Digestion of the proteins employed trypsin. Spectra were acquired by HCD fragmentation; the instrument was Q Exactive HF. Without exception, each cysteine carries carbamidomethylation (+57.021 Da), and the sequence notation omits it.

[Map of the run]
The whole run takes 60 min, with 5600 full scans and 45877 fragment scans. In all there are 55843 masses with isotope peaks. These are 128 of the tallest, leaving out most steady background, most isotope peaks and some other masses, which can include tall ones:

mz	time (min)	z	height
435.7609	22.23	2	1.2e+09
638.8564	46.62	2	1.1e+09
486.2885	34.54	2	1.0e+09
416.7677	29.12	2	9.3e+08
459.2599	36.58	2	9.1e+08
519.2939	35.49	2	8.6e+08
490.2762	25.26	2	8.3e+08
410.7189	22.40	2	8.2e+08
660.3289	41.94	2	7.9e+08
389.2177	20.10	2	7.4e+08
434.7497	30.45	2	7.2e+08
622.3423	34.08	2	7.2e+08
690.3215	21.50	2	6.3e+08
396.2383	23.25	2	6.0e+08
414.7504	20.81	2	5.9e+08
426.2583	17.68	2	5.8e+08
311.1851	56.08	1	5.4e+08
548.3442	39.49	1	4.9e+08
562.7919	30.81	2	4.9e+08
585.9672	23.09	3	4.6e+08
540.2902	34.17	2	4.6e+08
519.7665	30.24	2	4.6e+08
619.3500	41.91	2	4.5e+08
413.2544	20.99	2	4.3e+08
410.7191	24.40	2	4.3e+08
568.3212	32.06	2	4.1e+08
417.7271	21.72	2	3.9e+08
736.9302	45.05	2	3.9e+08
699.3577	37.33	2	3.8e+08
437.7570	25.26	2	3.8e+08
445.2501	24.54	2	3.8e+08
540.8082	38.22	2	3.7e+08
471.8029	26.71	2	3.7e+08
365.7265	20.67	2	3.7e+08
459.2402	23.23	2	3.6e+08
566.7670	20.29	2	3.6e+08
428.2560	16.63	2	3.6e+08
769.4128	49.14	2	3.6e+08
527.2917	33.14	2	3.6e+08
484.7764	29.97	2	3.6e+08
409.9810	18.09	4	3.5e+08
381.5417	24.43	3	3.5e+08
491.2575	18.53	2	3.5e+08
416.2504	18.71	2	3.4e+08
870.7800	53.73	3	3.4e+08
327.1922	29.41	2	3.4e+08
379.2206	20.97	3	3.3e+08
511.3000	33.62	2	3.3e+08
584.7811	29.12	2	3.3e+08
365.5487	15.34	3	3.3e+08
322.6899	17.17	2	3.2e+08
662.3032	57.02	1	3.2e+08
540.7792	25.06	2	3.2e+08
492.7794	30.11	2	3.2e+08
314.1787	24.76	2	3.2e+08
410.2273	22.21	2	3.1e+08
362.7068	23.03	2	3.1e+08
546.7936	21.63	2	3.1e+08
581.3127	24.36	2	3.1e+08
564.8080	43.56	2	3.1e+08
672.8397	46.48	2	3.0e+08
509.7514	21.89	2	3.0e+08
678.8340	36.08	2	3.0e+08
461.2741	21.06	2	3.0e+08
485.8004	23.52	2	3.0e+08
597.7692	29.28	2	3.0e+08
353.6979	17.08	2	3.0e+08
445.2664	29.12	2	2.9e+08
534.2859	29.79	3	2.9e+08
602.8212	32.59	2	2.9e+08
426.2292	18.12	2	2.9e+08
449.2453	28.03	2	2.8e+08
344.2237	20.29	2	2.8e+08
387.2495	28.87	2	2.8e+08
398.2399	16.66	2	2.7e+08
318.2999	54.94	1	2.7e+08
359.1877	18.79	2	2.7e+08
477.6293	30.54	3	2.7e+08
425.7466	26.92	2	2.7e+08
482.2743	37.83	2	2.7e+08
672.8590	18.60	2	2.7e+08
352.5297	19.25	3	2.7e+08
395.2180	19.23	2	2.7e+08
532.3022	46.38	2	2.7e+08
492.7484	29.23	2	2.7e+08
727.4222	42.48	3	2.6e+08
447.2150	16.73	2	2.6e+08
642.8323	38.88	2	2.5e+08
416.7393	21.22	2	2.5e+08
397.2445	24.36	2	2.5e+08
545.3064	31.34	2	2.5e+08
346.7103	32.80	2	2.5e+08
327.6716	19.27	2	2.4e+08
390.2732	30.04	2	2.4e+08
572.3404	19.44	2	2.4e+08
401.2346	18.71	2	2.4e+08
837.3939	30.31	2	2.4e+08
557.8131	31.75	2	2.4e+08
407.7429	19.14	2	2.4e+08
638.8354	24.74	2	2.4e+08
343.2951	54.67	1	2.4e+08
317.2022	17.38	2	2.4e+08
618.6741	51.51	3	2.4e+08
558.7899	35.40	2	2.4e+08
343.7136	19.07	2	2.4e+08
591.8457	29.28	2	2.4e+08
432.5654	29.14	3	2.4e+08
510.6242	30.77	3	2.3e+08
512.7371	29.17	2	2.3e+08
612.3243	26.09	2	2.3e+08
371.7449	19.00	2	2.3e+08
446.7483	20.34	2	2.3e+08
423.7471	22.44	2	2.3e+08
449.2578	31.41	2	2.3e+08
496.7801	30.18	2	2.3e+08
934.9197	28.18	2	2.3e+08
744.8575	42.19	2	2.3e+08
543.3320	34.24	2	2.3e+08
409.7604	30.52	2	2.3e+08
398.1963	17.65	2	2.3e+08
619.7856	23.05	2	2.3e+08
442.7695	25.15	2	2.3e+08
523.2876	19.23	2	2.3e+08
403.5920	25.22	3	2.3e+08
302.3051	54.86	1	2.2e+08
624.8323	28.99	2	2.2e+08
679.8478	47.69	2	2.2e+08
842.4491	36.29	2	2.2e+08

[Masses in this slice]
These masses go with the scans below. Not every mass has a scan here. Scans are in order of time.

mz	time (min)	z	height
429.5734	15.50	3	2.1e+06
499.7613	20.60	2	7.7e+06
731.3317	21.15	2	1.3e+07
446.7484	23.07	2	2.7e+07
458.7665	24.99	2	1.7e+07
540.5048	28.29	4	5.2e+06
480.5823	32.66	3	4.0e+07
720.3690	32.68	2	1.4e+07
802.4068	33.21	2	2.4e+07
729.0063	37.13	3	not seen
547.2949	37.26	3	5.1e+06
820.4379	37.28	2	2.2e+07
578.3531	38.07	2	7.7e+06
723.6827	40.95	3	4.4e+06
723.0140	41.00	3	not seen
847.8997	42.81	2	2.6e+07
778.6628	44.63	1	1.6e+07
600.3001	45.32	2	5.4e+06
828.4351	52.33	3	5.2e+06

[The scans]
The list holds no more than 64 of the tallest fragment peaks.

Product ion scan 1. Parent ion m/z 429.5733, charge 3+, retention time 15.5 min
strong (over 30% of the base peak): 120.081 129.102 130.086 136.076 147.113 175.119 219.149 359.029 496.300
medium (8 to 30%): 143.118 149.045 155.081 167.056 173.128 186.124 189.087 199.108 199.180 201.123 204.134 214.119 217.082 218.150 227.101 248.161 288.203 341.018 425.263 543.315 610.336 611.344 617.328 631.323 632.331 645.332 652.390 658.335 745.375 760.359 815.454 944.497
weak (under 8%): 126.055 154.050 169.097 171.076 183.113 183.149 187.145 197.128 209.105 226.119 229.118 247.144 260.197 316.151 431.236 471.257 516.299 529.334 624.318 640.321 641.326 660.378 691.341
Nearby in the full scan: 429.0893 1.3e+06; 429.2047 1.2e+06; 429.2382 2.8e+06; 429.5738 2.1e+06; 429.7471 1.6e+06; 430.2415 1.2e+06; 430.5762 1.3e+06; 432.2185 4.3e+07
Marked peaks:
136.076	imm(Y)
175.119	y1
226.119	b2-NH3
288.203	y2
425.263	y3
471.257	b4
496.300	y4
652.390	y6
691.341	b6
815.454	y7
944.497	y8
Sequence: KNVEYGVAHIR selected as M+1 [high, 99%]

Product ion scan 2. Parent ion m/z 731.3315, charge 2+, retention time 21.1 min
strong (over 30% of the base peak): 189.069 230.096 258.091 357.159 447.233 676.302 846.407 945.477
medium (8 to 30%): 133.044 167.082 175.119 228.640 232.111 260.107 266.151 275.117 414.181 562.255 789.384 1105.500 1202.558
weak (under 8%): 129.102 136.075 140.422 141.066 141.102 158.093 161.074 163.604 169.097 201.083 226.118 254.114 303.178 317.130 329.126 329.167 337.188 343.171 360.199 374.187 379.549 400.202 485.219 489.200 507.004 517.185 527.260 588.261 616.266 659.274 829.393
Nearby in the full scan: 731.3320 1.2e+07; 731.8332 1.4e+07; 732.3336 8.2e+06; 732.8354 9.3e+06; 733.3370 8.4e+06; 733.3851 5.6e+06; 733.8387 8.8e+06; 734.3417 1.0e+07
Marked peaks:
133.044	imm(C(cam))
141.102	AP-CO internal
158.093	y1-NH3
161.074	a2
169.097	AP internal
175.119	y1
189.069	b2
226.118	GAP internal
230.096	PC-CO internal
232.111	a3
258.091	PC internal
260.107	b3
303.178	y3
317.130	CVG internal
329.126	APC internal
329.167	a4
343.171	y4-NH3
357.159	b4
360.199	y4
414.181	PCVG internal
447.233	y5
517.185	b5
562.255	y6
659.274	y7-NH3
676.302	y7
789.384	y8
846.407	y9
945.477	y10
1105.500	y11
1202.558	y12
Sequence: MGAPCVGINDSGGAR [high, 99%]

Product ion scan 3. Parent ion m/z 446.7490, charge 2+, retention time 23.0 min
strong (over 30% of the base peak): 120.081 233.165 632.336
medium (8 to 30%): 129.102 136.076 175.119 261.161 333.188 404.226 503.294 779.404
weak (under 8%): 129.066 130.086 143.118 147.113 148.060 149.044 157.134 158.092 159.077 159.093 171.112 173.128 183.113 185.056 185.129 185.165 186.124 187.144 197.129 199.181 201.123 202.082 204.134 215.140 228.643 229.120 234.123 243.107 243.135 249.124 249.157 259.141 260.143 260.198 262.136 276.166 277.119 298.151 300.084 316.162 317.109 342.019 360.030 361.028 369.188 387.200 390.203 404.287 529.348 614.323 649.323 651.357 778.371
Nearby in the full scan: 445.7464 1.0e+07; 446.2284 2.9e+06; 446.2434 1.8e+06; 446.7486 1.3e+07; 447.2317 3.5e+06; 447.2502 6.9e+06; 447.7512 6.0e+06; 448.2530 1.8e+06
Marked peaks:
120.081	imm(F)
129.066	AG internal
143.118	VA-CO internal
158.092	y1-NH3
159.077	GT internal
171.112	VA internal
175.119	y1
201.123	EV-CO internal
229.120	EV internal
233.165	a2
249.124	FE-CO internal
259.141	y2-NH3
261.161	b2
276.166	y2
277.119	FE internal
316.162	y3-NH3
333.188	y3
387.200	y4-NH3
390.203	b3
404.226	y4
503.294	y5
614.323	y6-H2O
632.336	y6
779.404	y7
Sequence: LFEVAGTR [high, 99%]

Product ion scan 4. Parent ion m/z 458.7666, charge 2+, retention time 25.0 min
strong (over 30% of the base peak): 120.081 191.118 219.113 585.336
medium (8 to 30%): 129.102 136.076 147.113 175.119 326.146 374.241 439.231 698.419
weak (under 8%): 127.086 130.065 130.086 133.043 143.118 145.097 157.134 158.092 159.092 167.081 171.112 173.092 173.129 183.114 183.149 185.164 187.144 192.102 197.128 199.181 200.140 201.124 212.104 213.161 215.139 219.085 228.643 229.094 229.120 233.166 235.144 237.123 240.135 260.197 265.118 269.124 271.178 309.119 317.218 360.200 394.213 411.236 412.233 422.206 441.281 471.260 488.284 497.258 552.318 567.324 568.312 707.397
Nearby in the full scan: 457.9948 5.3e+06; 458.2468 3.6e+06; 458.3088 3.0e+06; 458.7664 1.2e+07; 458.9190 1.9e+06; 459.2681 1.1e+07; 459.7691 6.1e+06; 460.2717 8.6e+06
Marked peaks:
120.081	imm(F)
129.102	y1-H2O
130.086	y1-NH3
143.118	GI-CO internal
147.113	y1
171.112	GI internal
191.118	a2
212.104	PN internal
219.113	b2
229.094	NGG internal
260.197	y2
269.124	PNG internal
317.218	y3
326.146	PNGG internal
374.241	y4
411.236	b4-H2O
439.231	PNGGI internal
471.260	y5-NH3
488.284	y5
568.312	y6-NH3
585.336	y6
698.419	y7
Sequence: AFLPNGGIK [high, 99%]

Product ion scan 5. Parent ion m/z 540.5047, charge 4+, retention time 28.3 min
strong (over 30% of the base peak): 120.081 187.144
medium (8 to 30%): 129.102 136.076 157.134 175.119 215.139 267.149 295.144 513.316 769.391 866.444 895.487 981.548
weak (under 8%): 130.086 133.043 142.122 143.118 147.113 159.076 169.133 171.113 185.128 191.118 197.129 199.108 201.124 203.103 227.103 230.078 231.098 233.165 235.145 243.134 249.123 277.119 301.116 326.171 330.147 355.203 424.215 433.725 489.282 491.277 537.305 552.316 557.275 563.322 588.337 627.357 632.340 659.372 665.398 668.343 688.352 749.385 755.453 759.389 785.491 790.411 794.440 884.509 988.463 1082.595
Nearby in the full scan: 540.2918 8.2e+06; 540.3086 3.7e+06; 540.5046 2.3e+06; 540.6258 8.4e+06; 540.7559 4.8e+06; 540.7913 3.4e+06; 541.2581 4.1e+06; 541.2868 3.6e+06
Marked peaks:
120.081	imm(F)
133.043	imm(C(cam))
136.076	imm(Y)
175.119	y1
301.116	NDA internal
563.322	b5
688.352	y6
749.385	b7
759.389	y7
988.463	y9
Sequence: KLASYADCYVNDAFGTAHR [fairly high, 90%]

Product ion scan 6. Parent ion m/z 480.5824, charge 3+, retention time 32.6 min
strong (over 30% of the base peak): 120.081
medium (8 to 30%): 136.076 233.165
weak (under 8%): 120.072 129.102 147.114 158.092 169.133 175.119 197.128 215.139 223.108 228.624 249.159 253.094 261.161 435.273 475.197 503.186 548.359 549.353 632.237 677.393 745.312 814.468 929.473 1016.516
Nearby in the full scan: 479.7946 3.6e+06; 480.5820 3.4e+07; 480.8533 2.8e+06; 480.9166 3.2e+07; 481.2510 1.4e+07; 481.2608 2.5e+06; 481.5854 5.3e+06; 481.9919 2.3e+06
Marked peaks:
120.081	imm(F)
136.076	imm(Y)
158.092	y1-NH3
175.119	y1
233.165	a2
253.094	DH internal
261.161	b2
435.273	y3
503.186	YSDH internal
548.359	y4
677.393	y5
814.468	y6
929.473	y7
1016.516	y8
Sequence: FLYSDHEIFLR [high, 99%]

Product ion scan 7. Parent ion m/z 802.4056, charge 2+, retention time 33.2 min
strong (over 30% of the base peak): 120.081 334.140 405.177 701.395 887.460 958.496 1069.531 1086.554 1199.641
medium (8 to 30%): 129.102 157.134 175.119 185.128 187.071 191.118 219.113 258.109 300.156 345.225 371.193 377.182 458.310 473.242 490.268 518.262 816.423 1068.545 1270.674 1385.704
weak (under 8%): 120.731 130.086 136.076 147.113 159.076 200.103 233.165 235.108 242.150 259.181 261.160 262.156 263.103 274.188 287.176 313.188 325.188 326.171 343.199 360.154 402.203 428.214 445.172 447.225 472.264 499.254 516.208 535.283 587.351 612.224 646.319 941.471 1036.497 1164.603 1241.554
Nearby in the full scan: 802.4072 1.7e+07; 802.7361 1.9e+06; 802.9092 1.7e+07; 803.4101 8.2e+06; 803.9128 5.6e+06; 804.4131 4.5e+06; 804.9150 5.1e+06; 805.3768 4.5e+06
Marked peaks:
120.081	imm(F)
157.134	AL-CO internal
159.076	AD-CO internal
175.119	y1
185.128	AL internal
187.071	AD internal
191.118	a2
200.103	QA internal
219.113	b2
242.150	LQ internal
258.109	ADA internal
274.188	y2
300.156	DAL internal
313.188	ALQ internal
334.140	b3
345.225	y3
371.193	ADAL internal
377.182	a4
405.177	b4
428.214	DALQ internal
458.310	y4
490.268	a5
518.262	b5
587.351	y5
646.319	b6
701.395	y6
816.423	y7
887.460	y8
941.471	y9-NH3
958.496	y9
1068.545	y10-H2O
1069.531	y10-NH3
1086.554	y10
1199.641	y11
1270.674	y12
1385.704	y13
Sequence: FADALQAADNELAVR [high, 99%]

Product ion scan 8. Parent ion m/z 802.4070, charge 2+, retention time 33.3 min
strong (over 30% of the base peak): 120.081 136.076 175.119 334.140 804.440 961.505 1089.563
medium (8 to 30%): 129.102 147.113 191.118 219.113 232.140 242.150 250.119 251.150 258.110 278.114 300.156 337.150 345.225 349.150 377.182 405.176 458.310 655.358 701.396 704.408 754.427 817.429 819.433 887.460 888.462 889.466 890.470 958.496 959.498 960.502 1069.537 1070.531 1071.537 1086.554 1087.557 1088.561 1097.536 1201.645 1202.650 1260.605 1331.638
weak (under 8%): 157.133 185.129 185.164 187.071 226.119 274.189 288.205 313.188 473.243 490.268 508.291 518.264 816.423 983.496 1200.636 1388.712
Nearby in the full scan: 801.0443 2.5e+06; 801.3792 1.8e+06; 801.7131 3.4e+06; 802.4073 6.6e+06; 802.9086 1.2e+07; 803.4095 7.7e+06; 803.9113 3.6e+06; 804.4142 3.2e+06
Same precursor as scan 7 and at about the same time. Recurring here: that scan's y2, y3, y4, y6, y7, y8, y9 and y10.
Marked peaks:
120.081	imm(F)
175.119	y1
191.118	a2
219.113	b2
258.110	ADA internal
274.189	y2
300.156	DAL internal
313.188	ALQ internal
334.140	b3
345.225	y3
377.182	a4
405.176	b4
458.310	y4
490.268	a5
518.264	b5
701.396	y6
816.423	y7
887.460	y8
958.496	y9
1069.537	y10-NH3
1086.554	y10
Sequence: FADALQAADNELAVR [high, 99%]

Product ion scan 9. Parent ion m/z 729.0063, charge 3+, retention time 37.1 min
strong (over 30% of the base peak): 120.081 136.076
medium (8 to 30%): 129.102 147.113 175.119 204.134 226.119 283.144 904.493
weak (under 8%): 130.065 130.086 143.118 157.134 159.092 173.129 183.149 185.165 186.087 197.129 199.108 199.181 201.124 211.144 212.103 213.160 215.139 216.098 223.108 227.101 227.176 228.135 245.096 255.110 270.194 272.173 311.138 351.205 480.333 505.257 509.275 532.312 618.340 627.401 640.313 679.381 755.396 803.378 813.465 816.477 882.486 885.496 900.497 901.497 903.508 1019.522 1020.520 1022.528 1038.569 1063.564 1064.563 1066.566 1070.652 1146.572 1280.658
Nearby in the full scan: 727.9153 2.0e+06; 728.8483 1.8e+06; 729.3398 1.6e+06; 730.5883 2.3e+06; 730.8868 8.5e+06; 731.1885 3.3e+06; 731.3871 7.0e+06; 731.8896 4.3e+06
Marked peaks:
136.076	imm(Y)
159.092	imm(W)
175.119	y1
505.257	y4
618.340	y5
755.396	y6
1146.572	y9
Sequence: SSYDN(deam)PM(ox)LIYEVHLGSWR selected as M+1 [low, 45%]

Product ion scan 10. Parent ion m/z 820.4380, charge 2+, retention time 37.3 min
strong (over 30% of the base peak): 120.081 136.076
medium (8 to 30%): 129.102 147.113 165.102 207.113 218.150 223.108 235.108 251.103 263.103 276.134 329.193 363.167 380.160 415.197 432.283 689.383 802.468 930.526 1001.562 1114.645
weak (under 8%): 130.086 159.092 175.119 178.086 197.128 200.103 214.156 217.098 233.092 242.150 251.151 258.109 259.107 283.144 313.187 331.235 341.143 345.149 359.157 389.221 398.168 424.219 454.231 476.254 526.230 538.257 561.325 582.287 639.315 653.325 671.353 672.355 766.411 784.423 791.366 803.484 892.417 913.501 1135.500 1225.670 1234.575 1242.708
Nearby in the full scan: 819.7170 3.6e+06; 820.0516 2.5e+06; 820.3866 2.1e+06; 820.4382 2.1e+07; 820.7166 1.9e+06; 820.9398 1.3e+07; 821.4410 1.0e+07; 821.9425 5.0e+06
Marked peaks:
120.081	imm(F)
129.102	y1-H2O
130.086	y1-NH3
136.076	imm(Y)
147.113	y1
200.103	AQ internal
207.113	SF-CO internal
214.156	QL-CO internal
217.098	SF-H2O internal
218.150	y2
223.108	a2
233.092	b2-H2O
235.108	SF internal
242.150	QL internal
251.103	b2
258.109	QE internal
276.134	FQ internal
313.187	QLA internal
331.235	y3
341.143	QET-H2O internal
359.157	QET internal
363.167	SFQ internal
380.160	b3-H2O
389.221	FQL internal
398.168	b3
432.283	y4
476.254	SFQL internal
526.230	b4
561.325	y5
639.315	b5
672.355	y6-NH3
689.383	y6
802.468	y7
913.501	y8-NH3
930.526	y8
1001.562	y9
1114.645	y10
1225.670	y11-NH3
1242.708	y11
Sequence: YSFQLAQIQETIAK [high, 99%]

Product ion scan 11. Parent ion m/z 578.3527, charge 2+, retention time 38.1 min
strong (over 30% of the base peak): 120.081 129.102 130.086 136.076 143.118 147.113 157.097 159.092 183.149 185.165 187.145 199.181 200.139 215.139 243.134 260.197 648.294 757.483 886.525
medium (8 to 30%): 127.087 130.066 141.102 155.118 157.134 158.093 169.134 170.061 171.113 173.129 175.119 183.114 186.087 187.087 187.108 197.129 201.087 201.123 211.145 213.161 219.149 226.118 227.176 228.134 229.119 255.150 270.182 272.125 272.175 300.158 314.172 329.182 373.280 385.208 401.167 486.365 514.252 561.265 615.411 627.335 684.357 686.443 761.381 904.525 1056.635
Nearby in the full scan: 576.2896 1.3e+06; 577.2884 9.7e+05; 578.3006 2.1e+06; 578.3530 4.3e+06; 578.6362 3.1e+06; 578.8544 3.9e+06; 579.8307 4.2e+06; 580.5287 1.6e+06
Marked peaks:
129.102	a2
130.086	y1-NH3
147.113	y1
157.097	b2
260.197	y2
270.182	b3
272.125	EAA internal
300.158	GIE internal
314.172	IEA internal
373.280	y3
385.208	IEAA internal
401.167	EAAE internal
486.365	y4
615.411	y5
686.443	y6
757.483	y7
886.525	y8
1056.635	y10
Sequence: VGIEAAEILLK [high, 99%]

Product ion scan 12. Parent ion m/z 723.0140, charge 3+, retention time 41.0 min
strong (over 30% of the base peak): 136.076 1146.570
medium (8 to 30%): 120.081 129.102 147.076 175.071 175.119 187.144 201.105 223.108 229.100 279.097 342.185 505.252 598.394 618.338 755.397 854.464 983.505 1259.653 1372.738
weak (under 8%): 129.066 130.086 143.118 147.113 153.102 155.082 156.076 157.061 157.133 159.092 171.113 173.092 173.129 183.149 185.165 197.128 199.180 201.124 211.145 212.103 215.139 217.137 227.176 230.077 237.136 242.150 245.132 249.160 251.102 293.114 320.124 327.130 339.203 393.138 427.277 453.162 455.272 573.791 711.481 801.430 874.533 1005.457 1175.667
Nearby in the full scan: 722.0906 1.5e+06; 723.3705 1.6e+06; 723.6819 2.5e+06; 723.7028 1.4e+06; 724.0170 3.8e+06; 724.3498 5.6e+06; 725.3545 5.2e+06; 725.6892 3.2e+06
Marked peaks:
136.076	imm(Y)
143.118	LG-CO internal
147.076	a2
157.061	b2-H2O
159.092	imm(W)
171.113	LG internal
175.071	b2
175.119	y1
199.180	LI-CO internal
201.105	PM-CO internal
212.103	NP internal
217.137	ML-CO internal
223.108	SY-CO internal
227.176	LI internal
229.100	PM internal
230.077	DN internal
237.136	VH internal
245.132	ML internal
251.102	SY internal
279.097	YD internal
293.114	YE internal
320.124	b3-H2O
327.130	DNP internal
342.185	PML internal
393.138	YDN internal
453.162	b4
455.272	PMLI internal
505.252	y4
573.791	y9(2+)
618.338	y5
755.397	y6
854.464	y7
983.505	y8
1146.570	y9
1259.653	y10
1372.738	y11
Sequence: SSYDNPMLIYEVHLGSWR [high, 99%]

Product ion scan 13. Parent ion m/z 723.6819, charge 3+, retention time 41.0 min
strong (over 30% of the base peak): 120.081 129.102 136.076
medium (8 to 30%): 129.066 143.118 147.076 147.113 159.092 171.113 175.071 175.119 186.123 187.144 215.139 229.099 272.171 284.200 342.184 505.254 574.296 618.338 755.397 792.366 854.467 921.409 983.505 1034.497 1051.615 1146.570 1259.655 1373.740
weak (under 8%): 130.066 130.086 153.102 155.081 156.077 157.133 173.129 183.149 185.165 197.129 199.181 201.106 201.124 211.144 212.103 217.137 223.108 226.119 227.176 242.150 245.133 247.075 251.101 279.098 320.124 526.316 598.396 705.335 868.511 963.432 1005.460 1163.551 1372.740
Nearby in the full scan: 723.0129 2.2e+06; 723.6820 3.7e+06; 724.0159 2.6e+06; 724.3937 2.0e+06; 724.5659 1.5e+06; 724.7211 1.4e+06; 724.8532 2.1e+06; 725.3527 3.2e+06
Marked peaks:
136.076	imm(Y)
147.076	a2
159.092	imm(W)
175.071	b2
175.119	y1
320.124	b3-H2O
342.184	PML internal
505.254	y4
618.338	y5
755.397	y6
854.467	y7
983.505	y8
1146.570	y9
1259.655	y10
1372.740	y11
1373.740	y11 iso1
Sequence: SSYDNPMLIYEVHLGSWR selected as M+2 [high, 98%]

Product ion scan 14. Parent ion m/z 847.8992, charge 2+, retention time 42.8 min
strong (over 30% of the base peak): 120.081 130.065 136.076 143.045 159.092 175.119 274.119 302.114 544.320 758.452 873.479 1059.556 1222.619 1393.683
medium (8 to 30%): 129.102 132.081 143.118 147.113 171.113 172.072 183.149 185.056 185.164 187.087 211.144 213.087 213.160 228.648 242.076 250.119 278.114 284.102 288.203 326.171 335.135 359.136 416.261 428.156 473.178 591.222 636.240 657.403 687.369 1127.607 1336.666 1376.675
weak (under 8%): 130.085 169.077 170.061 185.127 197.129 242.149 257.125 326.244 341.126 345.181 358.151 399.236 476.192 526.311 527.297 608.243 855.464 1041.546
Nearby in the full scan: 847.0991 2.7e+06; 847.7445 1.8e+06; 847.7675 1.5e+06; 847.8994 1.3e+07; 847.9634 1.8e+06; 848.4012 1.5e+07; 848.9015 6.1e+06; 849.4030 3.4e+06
Marked peaks:
136.076	imm(Y)
159.092	imm(W)
172.072	GN internal
175.119	y1
242.149	IQ internal
250.119	NY-CO internal
257.125	QQ internal
274.119	a2
278.114	NY internal
284.102	b2-H2O
288.203	y2
302.114	b2
335.135	GNY internal
341.126	b3-H2O
358.151	WGN internal
359.136	b3
399.236	y3-NH3
416.261	y3
473.178	b4
526.311	y4-H2O
527.297	y4-NH3
544.320	y4
608.243	a5
636.240	b5
657.403	y5
758.452	y6
855.464	y7-H2O
873.479	y7
1041.546	y8-H2O
1059.556	y8
1222.619	y9
1336.666	y10
1393.683	y11
Sequence: DWGNYWDTIQQLR [high, 99%]

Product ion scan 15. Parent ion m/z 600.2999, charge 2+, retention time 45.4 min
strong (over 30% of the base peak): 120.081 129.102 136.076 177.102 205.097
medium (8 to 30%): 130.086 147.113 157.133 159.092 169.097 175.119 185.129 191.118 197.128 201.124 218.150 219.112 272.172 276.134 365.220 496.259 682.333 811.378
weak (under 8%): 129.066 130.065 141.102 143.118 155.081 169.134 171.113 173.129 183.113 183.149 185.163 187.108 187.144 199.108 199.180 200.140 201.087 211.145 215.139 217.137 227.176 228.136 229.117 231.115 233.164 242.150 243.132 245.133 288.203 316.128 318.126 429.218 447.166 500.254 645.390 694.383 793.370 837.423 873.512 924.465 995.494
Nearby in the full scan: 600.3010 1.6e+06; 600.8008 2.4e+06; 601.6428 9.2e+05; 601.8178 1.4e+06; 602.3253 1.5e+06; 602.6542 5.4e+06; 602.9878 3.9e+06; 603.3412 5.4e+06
Marked peaks:
120.081	imm(F)
129.102	y1-H2O
130.086	y1-NH3
147.113	y1
157.133	AL-CO internal
159.092	imm(W)
177.102	a2
185.129	AL internal
191.118	FA-CO internal
200.140	y2-H2O
201.124	y2-NH3
205.097	b2
215.139	LE-CO internal
218.150	y2
219.112	FA internal
243.132	LE internal
276.134	b3
316.128	EW internal
318.126	WM internal
365.220	y3
496.259	y4
500.254	b5-H2O
682.333	y5
793.370	y6-H2O
811.378	y6
924.465	y7
995.494	y8
Sequence: GFALEWMFAK [high, 99%]

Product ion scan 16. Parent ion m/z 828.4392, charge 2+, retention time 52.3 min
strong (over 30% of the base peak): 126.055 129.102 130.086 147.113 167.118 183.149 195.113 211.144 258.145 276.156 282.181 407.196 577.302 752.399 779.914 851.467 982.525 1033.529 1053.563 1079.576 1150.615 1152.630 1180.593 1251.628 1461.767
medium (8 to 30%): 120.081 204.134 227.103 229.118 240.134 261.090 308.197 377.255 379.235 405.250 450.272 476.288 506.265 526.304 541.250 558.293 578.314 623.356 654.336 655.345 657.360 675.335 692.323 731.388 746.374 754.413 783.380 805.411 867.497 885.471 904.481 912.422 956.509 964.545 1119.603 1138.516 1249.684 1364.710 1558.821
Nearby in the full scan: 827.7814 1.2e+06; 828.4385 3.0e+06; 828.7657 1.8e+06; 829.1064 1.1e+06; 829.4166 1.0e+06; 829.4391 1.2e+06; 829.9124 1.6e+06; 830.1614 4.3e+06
Marked peaks:
120.081	imm(F)
129.102	y1-H2O
130.086	y1-NH3
147.113	y1
167.118	a2
183.149	PL-CO internal
195.113	b2
211.144	PL internal
229.118	EV internal
258.145	y2-H2O
261.090	ME internal
276.156	y2
282.181	PLA internal
308.197	PPL internal
377.255	a4
379.235	PPLA internal
405.250	b4
407.196	y3
476.288	b5
506.265	y4
526.304	PPLAF internal
558.293	PLAFE internal
577.302	y5
623.356	b6
655.345	PPLAFE internal
657.360	PLAFEV internal
692.323	y6
731.388	y13(2+)
752.399	b7
779.914	y14(2+)
805.411	y7
851.467	b8
904.481	y8
964.545	b9
1033.529	y9
1079.576	b10
1150.615	b11
1180.593	y10
1249.684	b12
1251.628	y11
1364.710	y12
1461.767	y13
1558.821	y14
Sequence: PPPLAFEVLDAVMEK [high, 99%]

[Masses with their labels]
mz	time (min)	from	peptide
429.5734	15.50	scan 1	KNVEYGVAHIR selected as M+1
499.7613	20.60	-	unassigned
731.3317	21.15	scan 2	MGAPCVGINDSGGAR
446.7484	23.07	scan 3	LFEVAGTR
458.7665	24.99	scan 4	AFLPNGGIK
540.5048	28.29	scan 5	KLASYADCYVNDAFGTAHR
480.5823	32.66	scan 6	FLYSDHEIFLR
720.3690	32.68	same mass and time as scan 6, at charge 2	FLYSDHEIFLR
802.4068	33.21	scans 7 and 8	FADALQAADNELAVR
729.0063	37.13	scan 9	SSYDN(deam)PM(ox)LIYEVHLGSWR selected as M+1 (only a guess)
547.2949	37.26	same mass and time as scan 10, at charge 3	YSFQLAQIQETIAK
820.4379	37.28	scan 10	YSFQLAQIQETIAK
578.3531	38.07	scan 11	VGIEAAEILLK
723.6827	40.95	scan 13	SSYDNPMLIYEVHLGSWR selected as M+2
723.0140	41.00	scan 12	SSYDNPMLIYEVHLGSWR
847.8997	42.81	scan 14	DWGNYWDTIQQLR
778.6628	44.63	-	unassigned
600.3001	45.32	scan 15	GFALEWMFAK
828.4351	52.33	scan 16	PPPLAFEVLDAVMEK